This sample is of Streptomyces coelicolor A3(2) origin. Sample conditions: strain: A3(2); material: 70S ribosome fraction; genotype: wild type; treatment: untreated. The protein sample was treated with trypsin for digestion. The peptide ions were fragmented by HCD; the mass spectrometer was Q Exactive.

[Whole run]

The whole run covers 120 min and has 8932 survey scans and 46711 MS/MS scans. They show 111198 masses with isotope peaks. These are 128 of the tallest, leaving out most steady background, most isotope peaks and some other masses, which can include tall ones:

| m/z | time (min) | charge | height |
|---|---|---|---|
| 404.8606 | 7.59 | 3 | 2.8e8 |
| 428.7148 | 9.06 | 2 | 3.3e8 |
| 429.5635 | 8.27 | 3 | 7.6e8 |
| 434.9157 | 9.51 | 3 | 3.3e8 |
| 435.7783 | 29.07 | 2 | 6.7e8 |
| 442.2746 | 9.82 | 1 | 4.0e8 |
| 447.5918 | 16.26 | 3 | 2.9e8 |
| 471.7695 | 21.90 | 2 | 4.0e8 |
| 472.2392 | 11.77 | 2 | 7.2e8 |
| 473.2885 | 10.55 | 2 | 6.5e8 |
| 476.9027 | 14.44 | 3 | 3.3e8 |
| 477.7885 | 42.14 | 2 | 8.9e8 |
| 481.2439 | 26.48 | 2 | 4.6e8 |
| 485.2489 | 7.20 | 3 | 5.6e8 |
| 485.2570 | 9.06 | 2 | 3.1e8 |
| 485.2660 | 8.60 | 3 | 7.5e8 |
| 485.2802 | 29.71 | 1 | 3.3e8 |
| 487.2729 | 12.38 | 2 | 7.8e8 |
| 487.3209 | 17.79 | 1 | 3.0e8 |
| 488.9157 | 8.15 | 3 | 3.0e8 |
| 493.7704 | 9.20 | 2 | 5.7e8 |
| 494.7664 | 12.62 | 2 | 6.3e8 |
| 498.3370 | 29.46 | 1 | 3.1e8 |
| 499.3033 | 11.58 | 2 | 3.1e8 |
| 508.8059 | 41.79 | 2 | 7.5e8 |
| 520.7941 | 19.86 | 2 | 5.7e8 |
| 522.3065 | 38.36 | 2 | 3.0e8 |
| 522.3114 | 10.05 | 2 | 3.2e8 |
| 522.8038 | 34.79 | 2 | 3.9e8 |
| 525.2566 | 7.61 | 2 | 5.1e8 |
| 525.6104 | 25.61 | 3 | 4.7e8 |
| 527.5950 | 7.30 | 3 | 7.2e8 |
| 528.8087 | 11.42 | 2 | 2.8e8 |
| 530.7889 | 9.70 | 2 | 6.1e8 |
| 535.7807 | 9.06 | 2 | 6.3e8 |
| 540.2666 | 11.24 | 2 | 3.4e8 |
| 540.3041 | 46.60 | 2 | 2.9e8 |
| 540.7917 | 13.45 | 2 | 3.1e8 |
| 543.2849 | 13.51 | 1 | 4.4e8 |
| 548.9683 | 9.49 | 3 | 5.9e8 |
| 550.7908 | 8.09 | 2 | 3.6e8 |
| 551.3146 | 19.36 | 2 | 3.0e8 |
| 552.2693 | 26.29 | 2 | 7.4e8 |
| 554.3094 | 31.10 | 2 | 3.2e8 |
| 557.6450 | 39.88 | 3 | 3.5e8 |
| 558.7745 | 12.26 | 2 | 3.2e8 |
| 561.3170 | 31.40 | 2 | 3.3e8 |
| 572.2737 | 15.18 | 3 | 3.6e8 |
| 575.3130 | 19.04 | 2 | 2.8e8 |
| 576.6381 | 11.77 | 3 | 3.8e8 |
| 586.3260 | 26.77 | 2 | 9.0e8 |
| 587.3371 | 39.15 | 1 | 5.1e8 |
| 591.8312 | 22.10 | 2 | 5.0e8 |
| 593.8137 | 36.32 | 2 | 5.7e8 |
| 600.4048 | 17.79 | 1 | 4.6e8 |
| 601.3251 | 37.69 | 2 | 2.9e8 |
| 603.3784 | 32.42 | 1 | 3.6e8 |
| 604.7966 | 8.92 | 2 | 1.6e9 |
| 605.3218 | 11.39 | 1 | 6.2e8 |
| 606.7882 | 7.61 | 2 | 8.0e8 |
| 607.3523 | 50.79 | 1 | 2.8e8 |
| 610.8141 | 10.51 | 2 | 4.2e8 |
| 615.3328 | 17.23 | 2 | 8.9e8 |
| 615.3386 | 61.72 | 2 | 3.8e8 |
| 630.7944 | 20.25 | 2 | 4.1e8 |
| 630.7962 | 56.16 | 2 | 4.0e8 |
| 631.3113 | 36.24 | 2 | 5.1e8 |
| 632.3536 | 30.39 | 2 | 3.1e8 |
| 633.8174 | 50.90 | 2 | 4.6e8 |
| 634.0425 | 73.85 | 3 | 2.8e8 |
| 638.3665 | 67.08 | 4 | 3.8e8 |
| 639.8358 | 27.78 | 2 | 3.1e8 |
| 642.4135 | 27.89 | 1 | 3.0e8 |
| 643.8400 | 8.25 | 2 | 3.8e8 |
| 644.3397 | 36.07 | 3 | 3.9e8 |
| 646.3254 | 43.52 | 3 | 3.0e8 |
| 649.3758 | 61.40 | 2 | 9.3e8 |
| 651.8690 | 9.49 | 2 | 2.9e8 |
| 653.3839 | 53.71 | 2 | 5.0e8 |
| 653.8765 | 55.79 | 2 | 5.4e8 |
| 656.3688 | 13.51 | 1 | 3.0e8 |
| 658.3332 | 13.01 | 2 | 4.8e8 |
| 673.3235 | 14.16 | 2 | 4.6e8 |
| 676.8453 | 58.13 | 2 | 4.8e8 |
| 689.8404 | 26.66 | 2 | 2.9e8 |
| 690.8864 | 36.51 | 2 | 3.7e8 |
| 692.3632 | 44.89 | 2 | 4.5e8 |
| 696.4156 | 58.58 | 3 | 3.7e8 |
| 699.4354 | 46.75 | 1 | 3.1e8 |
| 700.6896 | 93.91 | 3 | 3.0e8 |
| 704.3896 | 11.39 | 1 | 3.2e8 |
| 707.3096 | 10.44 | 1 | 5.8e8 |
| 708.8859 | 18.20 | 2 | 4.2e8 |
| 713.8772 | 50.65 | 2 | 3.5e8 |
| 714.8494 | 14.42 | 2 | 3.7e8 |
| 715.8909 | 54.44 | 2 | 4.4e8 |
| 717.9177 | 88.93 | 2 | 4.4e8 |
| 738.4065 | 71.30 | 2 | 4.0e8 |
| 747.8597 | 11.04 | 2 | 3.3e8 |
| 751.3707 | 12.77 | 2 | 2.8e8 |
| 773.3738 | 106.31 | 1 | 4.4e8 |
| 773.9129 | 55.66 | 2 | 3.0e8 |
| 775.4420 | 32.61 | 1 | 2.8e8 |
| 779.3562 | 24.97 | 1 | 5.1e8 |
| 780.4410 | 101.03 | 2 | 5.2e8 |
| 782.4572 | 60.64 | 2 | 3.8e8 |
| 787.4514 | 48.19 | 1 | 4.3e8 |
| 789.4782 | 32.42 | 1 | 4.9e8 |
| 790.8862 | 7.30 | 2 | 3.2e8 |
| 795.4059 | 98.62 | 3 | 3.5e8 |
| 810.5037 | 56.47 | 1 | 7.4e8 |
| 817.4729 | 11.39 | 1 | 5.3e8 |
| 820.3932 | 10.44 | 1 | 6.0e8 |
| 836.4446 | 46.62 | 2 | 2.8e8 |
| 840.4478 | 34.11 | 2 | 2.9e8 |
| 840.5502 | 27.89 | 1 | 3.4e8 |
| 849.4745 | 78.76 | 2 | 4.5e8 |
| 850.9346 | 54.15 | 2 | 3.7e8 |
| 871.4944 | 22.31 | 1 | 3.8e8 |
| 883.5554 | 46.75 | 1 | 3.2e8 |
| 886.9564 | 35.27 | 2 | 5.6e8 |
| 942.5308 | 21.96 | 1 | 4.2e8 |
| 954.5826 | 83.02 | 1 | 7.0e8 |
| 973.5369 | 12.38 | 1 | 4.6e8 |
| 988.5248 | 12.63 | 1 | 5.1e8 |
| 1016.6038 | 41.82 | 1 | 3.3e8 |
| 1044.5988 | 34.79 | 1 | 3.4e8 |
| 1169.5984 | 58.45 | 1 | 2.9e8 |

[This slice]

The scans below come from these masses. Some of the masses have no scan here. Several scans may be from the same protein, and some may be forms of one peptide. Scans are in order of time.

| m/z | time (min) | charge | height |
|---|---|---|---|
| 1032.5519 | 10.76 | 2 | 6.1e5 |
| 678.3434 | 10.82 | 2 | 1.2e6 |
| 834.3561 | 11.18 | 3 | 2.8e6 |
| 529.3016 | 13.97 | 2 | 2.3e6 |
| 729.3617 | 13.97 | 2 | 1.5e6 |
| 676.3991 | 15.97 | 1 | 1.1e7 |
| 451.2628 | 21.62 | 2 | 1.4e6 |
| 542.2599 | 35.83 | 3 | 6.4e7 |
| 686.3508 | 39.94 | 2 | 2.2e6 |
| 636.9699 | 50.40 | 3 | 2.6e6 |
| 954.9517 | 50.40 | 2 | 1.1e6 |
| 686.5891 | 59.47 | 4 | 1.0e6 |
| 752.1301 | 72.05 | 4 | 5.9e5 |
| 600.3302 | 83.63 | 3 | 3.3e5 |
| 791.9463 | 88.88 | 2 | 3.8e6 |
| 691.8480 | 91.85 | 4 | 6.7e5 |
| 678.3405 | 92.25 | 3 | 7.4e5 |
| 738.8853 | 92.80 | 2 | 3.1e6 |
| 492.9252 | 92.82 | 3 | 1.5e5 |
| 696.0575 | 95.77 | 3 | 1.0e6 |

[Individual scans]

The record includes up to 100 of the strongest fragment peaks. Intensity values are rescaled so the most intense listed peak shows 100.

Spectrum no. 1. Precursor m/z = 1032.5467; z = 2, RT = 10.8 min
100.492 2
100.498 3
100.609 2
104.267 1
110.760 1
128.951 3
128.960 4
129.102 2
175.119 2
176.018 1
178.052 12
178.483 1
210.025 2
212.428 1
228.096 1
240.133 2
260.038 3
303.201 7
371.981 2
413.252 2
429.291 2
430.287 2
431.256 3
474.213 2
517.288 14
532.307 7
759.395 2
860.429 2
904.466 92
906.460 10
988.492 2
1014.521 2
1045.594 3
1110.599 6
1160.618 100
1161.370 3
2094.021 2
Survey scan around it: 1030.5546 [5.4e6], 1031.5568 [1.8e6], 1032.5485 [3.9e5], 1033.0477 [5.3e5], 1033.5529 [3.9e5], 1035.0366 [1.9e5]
Peptide candidates: none found

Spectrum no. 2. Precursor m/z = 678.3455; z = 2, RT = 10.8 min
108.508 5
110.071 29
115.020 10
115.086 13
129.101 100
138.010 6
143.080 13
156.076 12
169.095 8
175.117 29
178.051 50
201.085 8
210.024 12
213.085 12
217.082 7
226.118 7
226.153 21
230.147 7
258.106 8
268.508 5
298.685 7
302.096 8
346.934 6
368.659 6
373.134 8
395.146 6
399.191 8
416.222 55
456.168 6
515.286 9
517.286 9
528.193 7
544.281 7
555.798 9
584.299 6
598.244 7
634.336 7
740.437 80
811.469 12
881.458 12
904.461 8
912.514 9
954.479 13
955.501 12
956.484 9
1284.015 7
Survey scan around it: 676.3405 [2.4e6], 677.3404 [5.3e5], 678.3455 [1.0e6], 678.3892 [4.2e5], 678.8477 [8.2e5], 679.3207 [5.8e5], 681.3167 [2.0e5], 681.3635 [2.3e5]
Peptide candidates:
1. AADDATAPKVPSGR, probability 99%
What each peak is:
115.086,a2
143.080,b2
175.117,y1
258.106,b3
302.096,internal ADD
373.134,b4
399.191,y4-NH3
416.222,y4
515.286,y5
598.244,b7-H2O
740.437,y7
811.469,y8
912.514,y9

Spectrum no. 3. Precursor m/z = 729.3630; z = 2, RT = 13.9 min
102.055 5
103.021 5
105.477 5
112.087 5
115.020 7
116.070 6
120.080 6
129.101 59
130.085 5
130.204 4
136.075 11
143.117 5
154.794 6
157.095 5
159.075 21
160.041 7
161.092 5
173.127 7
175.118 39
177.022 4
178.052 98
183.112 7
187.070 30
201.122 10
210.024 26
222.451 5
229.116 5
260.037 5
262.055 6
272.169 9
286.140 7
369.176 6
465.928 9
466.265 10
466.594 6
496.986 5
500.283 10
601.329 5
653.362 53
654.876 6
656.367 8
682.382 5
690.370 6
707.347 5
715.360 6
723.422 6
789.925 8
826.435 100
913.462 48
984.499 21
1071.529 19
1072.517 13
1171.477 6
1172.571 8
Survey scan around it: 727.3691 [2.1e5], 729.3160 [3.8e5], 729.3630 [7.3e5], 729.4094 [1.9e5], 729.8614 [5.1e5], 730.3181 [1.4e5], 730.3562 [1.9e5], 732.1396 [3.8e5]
Peptide candidates:
1. GEVTSASPGATPVER, probability 99%
What each peak is:
102.055,immonium E
112.087,immonium R-NH3
159.075,a2
175.118,y1
187.070,b2
286.140,b3
369.176,b4-H2O
500.283,y4
601.329,y5
826.435,y8
913.462,y9
984.499,y10
1071.529,y11
1172.571,y12

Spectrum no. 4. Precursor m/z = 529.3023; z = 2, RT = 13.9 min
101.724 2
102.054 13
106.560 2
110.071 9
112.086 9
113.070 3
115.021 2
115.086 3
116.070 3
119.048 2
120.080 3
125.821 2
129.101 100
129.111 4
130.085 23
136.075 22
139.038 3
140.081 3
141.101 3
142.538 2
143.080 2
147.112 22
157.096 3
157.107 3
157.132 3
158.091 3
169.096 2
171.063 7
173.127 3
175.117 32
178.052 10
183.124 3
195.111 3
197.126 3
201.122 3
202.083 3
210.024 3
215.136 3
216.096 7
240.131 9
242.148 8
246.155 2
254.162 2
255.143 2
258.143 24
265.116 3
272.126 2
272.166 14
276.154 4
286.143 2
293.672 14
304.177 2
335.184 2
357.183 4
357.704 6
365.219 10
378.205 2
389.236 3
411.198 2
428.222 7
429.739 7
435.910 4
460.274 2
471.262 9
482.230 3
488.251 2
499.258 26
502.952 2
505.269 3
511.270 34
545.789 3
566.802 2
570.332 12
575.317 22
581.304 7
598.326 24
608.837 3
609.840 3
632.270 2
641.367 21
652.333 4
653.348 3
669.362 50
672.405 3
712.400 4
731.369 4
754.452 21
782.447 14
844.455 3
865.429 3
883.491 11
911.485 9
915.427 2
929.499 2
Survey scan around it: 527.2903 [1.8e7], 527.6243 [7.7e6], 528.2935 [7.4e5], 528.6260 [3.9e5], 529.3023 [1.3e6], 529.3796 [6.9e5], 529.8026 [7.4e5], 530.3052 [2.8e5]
Peptide candidates:
1. RAEAAVALEK, probability 99%
What each peak is:
102.054,immonium E
112.086,immonium R-NH3
129.101,y1-H2O
129.111,a1
130.085,y1-NH3
147.112,y1
242.148,internal AAV
258.143,y2-H2O
276.154,y2
335.184,b7++
357.183,b3
389.236,y3
411.198,b4-NH3
428.222,b4
460.274,y4
471.262,a5
482.230,b5-NH3
499.258,b5
570.332,a6
581.304,b6-NH3
598.326,b6
641.367,a7
652.333,b7-NH3
669.362,b7
754.452,a8
782.447,b8
883.491,a9
911.485,b9

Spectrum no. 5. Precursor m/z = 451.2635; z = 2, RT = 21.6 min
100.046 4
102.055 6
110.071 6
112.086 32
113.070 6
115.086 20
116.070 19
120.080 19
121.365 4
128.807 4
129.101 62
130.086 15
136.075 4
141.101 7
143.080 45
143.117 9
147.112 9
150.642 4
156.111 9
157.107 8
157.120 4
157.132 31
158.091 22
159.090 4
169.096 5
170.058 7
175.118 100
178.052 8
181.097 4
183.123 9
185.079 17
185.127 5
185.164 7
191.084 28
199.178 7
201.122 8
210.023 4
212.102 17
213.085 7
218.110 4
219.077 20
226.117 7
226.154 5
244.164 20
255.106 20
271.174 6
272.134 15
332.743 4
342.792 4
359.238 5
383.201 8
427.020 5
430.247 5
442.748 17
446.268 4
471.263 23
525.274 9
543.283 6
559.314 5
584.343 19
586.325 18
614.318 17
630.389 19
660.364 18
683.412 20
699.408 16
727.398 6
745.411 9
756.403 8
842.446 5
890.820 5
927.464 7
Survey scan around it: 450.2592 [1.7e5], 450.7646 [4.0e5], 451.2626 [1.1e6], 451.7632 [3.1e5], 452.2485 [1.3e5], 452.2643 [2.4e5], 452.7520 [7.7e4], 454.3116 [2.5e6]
Peptide candidates:
1. RDLASALR, probability 99%
What each peak is:
112.086,immonium R-NH3
157.107,y1-H2O
158.091,y1-NH3
175.118,y1
255.106,b2-NH3
271.174,y2-NH3
272.134,b2
359.238,y3
442.748,p-NH3++
446.268,y4
525.274,b5-H2O
543.283,b5
586.325,a6
614.318,b6
630.389,y6
699.408,a7
727.398,b7
745.411,y7

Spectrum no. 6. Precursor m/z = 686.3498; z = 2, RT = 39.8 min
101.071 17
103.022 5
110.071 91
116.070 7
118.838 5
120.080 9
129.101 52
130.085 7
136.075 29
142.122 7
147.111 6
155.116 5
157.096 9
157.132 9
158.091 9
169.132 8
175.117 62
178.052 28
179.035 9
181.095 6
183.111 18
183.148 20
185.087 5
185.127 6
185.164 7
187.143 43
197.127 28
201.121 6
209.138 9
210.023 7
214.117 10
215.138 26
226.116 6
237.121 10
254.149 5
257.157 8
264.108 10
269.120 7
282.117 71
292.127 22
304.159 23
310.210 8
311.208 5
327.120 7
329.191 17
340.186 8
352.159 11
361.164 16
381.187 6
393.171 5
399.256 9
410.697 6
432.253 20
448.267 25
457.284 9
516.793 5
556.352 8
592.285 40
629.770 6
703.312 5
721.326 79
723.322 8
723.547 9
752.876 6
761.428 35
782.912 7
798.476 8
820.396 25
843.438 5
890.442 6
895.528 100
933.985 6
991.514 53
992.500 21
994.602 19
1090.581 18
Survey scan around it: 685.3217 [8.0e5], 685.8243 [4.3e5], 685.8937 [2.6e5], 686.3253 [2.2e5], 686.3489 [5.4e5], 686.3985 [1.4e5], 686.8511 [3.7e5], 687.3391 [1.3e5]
Peptide candidates:
1. SGHVTEPTLAFGR, probability 65%
2. another sequence or form, probability 35%
What each peak is:
110.071,immonium H
120.080,immonium F
158.091,y1-NH3
175.117,y1
264.108,b3-H2O
282.117,b3
381.187,b4
761.428,y7
991.514,y9
1090.581,y10

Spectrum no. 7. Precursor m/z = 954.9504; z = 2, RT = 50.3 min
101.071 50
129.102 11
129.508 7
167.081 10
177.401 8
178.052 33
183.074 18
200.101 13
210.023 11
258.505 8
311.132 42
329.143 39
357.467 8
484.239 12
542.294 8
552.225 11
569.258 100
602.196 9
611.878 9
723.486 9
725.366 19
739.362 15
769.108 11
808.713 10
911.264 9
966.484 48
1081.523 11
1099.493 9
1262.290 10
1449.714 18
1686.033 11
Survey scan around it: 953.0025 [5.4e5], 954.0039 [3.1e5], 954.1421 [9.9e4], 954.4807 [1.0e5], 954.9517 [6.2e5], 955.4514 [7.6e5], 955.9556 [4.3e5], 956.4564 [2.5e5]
Peptide candidates:
1. EAQMPTGLDGGIGIPHC[Carbamidomethyl]R, probability 90%
What each peak is:
101.071,immonium Q
183.074,b2-H2O
200.101,internal AQ
311.132,b3-H2O
329.143,b3
484.239,internal PTGLD
552.225,y4-NH3
569.258,y4
725.366,y14++
739.362,y6
966.484,y9
1081.523,y10
1449.714,y14

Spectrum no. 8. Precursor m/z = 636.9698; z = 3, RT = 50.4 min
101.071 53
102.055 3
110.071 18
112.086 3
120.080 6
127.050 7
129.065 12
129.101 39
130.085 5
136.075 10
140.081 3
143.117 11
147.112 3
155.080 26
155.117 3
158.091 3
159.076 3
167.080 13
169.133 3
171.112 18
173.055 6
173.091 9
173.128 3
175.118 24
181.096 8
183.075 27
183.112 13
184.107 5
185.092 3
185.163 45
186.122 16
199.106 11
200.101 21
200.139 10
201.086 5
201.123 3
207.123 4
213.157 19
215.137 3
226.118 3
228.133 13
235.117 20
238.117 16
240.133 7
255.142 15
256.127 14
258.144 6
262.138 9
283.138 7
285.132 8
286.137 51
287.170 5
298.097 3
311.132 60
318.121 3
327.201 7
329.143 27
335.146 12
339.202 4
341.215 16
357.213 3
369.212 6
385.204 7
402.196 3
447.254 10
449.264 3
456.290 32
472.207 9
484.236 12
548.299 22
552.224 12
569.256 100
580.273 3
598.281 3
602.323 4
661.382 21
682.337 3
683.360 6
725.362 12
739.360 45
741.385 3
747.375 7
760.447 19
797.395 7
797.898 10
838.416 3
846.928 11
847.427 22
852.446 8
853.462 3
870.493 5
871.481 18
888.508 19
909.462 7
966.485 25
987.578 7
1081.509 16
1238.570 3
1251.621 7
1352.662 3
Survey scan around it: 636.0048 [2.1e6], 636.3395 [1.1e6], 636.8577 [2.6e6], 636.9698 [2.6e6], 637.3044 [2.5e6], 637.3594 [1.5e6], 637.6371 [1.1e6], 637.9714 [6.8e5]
Same neutral mass as scan 7, in a different charge state and at about the same time. Shared peaks include that scan's b3, y4, y6, y9, y10 and y14++.
Peptide candidates:
1. EAQMPTGLDGGIGIPHC[Carbamidomethyl]R, probability 99%
What each peak is:
101.071,immonium Q
102.055,a1
110.071,immonium H
112.086,immonium R-NH3
158.091,y1-NH3
173.091,a2
175.118,y1
183.075,b2-H2O
201.086,b2
228.133,internal GGI
238.117,internal PTG-H2O
256.127,internal PTG
285.132,y4++
311.132,b3-H2O
318.121,y2-NH3
329.143,b3
335.146,y2
341.215,internal GIGI
369.212,internal PTGL
472.207,y3
484.236,internal PTGLD
552.224,y4-NH3
569.256,y4
682.337,y5
725.362,y14++
739.360,y6
852.446,y7
909.462,y8
966.485,y9
1081.509,y10
1251.621,y12
1352.662,y13
Looks chimeric with: GDLVQVITGKDK, charge 2, m/z 636.86; its peaks: y1 147.112, b2 173.055, y2 262.138, b3 286.137, b4 385.204, y4 447.254, y5 548.299, y6 661.382, y7 760.447, y8 888.508, y9 987.578

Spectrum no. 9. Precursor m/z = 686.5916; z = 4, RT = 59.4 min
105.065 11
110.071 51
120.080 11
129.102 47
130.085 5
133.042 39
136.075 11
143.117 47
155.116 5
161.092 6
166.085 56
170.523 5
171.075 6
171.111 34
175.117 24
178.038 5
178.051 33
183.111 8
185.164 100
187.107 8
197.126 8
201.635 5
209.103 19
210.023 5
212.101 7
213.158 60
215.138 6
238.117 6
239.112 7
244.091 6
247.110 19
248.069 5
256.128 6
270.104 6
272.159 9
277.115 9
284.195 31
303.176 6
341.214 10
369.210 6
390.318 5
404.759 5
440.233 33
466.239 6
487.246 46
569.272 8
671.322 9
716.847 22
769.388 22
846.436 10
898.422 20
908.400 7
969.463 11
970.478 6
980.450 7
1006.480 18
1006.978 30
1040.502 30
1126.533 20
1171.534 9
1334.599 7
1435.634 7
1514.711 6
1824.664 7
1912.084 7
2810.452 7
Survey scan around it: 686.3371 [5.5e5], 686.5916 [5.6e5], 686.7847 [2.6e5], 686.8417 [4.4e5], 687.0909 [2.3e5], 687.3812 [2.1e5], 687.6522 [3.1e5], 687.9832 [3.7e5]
Peptide candidates:
1. IVAVTSC[Carbamidomethyl]PTGIAHTYMAAESLEHAGR at M+1, probability 90%
What each peak is:
110.071,immonium H
133.042,immonium C(cam)
136.075,immonium Y
143.117,internal VA-CO
171.111,internal VA
175.117,y1
185.164,a2
209.103,internal AH
213.158,b2
238.117,internal PTG-H2O
239.112,internal HT
248.069,internal SC[Carbamidomethyl]
256.128,internal PTG
272.159,internal AVT
284.195,b3
303.176,y3
369.210,internal PTGI
440.233,y4
569.272,y5
671.322,y19+++
769.388,y7
898.422,y8
969.463,y9
1006.480,y19++
1006.978,y19++ 13C
1040.502,y10
1171.534,y11
1334.599,y12
1435.634,y13

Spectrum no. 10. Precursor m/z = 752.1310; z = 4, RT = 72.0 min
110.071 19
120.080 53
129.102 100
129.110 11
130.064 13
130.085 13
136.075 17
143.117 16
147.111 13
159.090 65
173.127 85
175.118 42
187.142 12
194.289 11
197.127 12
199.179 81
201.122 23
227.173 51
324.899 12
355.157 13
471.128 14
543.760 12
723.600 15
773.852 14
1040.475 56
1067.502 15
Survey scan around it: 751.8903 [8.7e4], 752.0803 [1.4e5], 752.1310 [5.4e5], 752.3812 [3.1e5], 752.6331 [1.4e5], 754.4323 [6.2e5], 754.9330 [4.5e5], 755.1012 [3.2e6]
Peptide candidates: unidentified

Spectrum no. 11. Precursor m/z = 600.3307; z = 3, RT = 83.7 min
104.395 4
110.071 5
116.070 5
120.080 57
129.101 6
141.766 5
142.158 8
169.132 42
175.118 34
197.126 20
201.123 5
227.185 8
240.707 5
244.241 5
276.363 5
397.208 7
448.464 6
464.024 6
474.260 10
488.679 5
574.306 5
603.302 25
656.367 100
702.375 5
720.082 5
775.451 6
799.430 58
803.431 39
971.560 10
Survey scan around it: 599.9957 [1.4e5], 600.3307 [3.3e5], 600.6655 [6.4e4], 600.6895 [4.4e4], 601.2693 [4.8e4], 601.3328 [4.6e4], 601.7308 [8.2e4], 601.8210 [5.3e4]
Peptide candidates:
1. RLASIDFPVPVEALDR at M+1, probability 90%
What each peak is:
120.080,immonium F
169.132,internal PV-CO
175.118,y1
197.126,internal PV
201.123,internal SI
397.208,internal PVEA
474.260,y4
603.302,y5
656.367,b6
702.375,y6
799.430,y7
803.431,b7

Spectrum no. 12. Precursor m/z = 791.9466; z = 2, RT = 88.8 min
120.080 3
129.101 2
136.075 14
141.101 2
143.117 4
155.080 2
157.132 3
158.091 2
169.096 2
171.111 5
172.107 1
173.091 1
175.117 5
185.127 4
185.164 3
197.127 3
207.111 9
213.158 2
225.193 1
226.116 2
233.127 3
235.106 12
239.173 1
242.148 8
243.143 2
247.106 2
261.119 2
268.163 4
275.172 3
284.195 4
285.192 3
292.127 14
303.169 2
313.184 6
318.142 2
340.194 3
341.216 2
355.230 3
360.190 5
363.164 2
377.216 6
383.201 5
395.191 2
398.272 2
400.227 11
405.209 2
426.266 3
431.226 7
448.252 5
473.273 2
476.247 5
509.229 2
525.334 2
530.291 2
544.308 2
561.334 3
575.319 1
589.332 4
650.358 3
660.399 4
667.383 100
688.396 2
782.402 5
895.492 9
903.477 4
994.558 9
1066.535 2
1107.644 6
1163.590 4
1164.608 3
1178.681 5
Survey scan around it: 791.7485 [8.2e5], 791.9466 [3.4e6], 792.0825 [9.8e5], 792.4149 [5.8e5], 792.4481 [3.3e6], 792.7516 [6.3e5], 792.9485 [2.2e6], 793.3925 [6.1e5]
Peptide candidates:
1. YAGLALVLDPGLPAGR, probability 99%
What each peak is:
136.075,immonium Y
141.101,internal PA-CO
155.080,internal PG
157.132,internal LA-CO
158.091,y1-NH3
169.096,internal PA
175.117,y1
185.127,internal LA
185.164,internal LV-CO
207.111,a2
213.158,internal LV
226.116,internal PAG
235.106,b2
242.148,internal AGL
268.163,internal PGL
292.127,b3
313.184,internal AGLA
377.216,a4
383.201,y4-NH3
400.227,y4
405.209,b4
448.252,y9++
476.247,b5
561.334,a6
589.332,b6
650.358,y7-NH3
667.383,y7
688.396,b7
782.402,y8
895.492,y9
994.558,y10
1107.644,y11
1178.681,y12
Looks chimeric with: VALAFPPAENLSPYGADATLLSR, charge 3, m/z 791.75; its peaks: b2 171.111, b3 284.195, b4 355.230, y6 660.399, y9 903.477, y11 1163.590

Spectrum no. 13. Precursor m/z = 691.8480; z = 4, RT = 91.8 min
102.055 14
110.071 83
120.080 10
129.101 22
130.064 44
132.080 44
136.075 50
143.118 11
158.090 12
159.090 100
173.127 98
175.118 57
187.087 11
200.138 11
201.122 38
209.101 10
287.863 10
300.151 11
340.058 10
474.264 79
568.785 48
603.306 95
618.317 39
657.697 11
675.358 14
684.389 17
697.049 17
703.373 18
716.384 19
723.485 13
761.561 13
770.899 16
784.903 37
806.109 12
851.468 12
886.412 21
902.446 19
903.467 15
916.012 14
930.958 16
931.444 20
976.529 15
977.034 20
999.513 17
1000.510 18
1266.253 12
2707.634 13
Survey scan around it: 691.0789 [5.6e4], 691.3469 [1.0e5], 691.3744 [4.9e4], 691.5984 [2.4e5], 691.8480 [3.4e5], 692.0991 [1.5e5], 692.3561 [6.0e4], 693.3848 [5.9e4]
Peptide candidates:
1. TSSIPREDLHVLGYYEWLEGLER at M+2, probability 99%
What each peak is:
102.055,immonium E
110.071,immonium H
136.075,immonium Y
158.090,y1-NH3
159.090,immonium W
173.127,internal SI-CO
175.118,y1
201.122,internal SI
474.264,y4
568.785,b10++
603.306,y5
618.317,b11++
703.373,b13++
716.384,y6
784.903,b14++
886.412,b8
930.958,b16++
999.513,b9
1000.510,b9 13C

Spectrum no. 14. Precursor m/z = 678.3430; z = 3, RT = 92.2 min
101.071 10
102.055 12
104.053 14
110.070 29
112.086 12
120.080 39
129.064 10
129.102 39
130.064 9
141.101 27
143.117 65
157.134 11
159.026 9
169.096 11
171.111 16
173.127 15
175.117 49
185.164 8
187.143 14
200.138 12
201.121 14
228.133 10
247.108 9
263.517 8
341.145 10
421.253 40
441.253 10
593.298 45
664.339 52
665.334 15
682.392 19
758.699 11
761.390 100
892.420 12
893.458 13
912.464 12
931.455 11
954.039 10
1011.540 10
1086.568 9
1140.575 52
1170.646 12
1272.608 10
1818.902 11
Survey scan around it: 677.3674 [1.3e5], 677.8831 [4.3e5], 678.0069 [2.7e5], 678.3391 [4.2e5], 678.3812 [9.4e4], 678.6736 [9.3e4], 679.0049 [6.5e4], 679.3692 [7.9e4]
Peptide candidates:
1. GLDEVLREVEMPAGDFVR at M+1, probability 99%
What each peak is:
101.071,internal AG-CO
102.055,immonium E
104.053,immonium M
112.086,immonium R-NH3
120.080,immonium F
129.064,internal AG
141.101,internal PA-CO
143.117,a2
169.096,internal PA
171.111,b2
175.117,y1
341.145,internal PAGD
421.253,y3
593.298,y5
664.339,y6
761.390,y7
892.420,y8
912.464,b8
931.455,y16++
1011.540,b9
1140.575,b10

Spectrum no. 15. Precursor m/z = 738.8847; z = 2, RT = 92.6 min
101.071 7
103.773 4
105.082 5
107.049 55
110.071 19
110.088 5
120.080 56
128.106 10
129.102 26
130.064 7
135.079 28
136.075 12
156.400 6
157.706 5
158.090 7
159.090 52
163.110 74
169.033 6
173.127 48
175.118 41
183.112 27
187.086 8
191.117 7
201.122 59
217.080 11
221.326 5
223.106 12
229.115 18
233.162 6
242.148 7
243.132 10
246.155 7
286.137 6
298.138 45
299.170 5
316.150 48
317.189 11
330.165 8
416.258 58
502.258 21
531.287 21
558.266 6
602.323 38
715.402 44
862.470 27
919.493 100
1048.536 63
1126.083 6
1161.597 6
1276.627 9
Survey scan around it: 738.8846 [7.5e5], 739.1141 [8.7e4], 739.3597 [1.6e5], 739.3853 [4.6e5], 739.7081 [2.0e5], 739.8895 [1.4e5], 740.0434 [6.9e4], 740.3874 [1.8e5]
Peptide candidates:
1. VTDLEGFLADVAAR, probability 99%
What each peak is:
120.080,immonium F
158.090,y1-NH3
173.127,a2
175.118,y1
183.112,b2-H2O
201.122,b2
217.080,internal TD
229.115,internal DL
242.148,internal VAA
243.132,internal LE
246.155,y2
286.137,internal ADV
298.138,b3-H2O
316.150,b3
317.189,y3
330.165,internal TDL
416.258,y4
531.287,y5
558.266,b5
602.323,y6
715.402,y7
862.470,y8
919.493,y9
1048.536,y10

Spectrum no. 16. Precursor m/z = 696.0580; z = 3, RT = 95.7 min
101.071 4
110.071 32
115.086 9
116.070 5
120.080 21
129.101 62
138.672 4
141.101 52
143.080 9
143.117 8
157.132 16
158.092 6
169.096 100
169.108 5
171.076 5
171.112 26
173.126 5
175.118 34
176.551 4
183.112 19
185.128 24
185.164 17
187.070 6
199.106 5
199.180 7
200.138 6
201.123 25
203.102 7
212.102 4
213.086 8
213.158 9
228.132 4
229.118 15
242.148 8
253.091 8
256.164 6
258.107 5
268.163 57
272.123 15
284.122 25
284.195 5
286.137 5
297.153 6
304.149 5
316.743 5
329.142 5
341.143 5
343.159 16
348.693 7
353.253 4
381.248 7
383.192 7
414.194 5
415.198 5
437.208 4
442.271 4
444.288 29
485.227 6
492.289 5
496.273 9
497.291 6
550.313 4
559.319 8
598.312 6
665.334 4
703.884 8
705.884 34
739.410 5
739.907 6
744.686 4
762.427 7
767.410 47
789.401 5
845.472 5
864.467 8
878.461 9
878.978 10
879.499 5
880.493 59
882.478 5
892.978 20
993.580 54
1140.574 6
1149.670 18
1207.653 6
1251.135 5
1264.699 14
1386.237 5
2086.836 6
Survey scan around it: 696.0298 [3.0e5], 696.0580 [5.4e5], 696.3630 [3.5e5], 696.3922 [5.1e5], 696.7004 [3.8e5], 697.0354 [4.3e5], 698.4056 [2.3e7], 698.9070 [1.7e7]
Peptide candidates:
1. LDPAVIAAADGVILAHDVAVR, probability 99%
What each peak is:
110.071,immonium H
158.092,y1-NH3
175.118,y1
201.123,a2
229.118,b2
256.164,internal IAA
258.107,internal AAD
268.163,internal PAV
272.123,internal DGV
284.122,internal DPA
284.195,internal AVI
286.137,internal DVA
329.142,internal AAAD
343.159,internal ADGV
348.693,y6++
381.248,internal PAVI
383.192,internal DPAV
444.288,y4
496.273,b5
497.291,y9++
559.319,y5
703.884,y14++
739.410,y15++
739.907,y15++ 13C
767.410,y7
845.472,y17++
880.493,y8
993.580,y9
1149.670,y11
1264.699,y12

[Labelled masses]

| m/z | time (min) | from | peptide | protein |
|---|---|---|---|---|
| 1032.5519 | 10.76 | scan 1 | unknown | - |
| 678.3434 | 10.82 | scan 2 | AADDATAPKVPSGR | Probable helicase HelY (Q9RJ70) |
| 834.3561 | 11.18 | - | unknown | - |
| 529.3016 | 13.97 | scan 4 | RAEAAVALEK | Probable helicase HelY (Q9RJ70) |
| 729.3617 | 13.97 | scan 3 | GEVTSASPGATPVER | Fructose-specific permease (Q9KYU9) |
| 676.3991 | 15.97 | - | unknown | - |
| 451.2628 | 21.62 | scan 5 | RDLASALR | Probable helicase HelY (Q9RJ70) |
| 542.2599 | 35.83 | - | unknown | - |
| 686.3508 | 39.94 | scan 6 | SGHVTEPTLAFGR (uncertain) | Fructose-specific permease (Q9KYU9), if the peptide is right |
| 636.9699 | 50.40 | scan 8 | EAQMPTGLDGGIGIPHC[Carbamidomethyl]R | Fructose-specific permease (Q9KYU9) |
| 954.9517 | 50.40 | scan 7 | EAQMPTGLDGGIGIPHC[Carbamidomethyl]R | Fructose-specific permease (Q9KYU9) |
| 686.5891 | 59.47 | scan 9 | IVAVTSC[Carbamidomethyl]PTGIAHTYMAAESLEHAGR at M+1 | Fructose-specific permease (Q9KYU9) |
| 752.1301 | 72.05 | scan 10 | unknown | - |
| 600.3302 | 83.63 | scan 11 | RLASIDFPVPVEALDR at M+1 | Probable helicase HelY (Q9RJ70) |
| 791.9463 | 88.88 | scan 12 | YAGLALVLDPGLPAGR | Probable helicase HelY (Q9RJ70) |
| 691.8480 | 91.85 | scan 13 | TSSIPREDLHVLGYYEWLEGLER at M+2 | Probable helicase HelY (Q9RJ70) |
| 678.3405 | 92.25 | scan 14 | GLDEVLREVEMPAGDFVR at M+1 | Probable helicase HelY (Q9RJ70) |
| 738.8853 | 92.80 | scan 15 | VTDLEGFLADVAAR | Fructose-specific permease (Q9KYU9) |
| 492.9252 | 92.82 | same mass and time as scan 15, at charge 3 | VTDLEGFLADVAAR | Fructose-specific permease (Q9KYU9) |
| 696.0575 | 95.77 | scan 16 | LDPAVIAAADGVILAHDVAVR | Fructose-specific permease (Q9KYU9) |

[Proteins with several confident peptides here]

- Scans 2, 4, 5, 11, 12, 13 and 14: 7 peptides of Probable helicase HelY (SCO1631, Q9RJ70). These scans cover residues 354-376, 579-588, 602-617, 643-658, 674-681, 824-837 and 888-905 of its 950 residues.
- Scans 3, 7, 8, 9, 15 and 16: 5 peptides of Fructose-specific permease (SCO3196, Q9KYU9). These scans cover residues 36-67, 202-227, 246-266 and 302-316 of its 699 residues. Scan 6 may belong here too.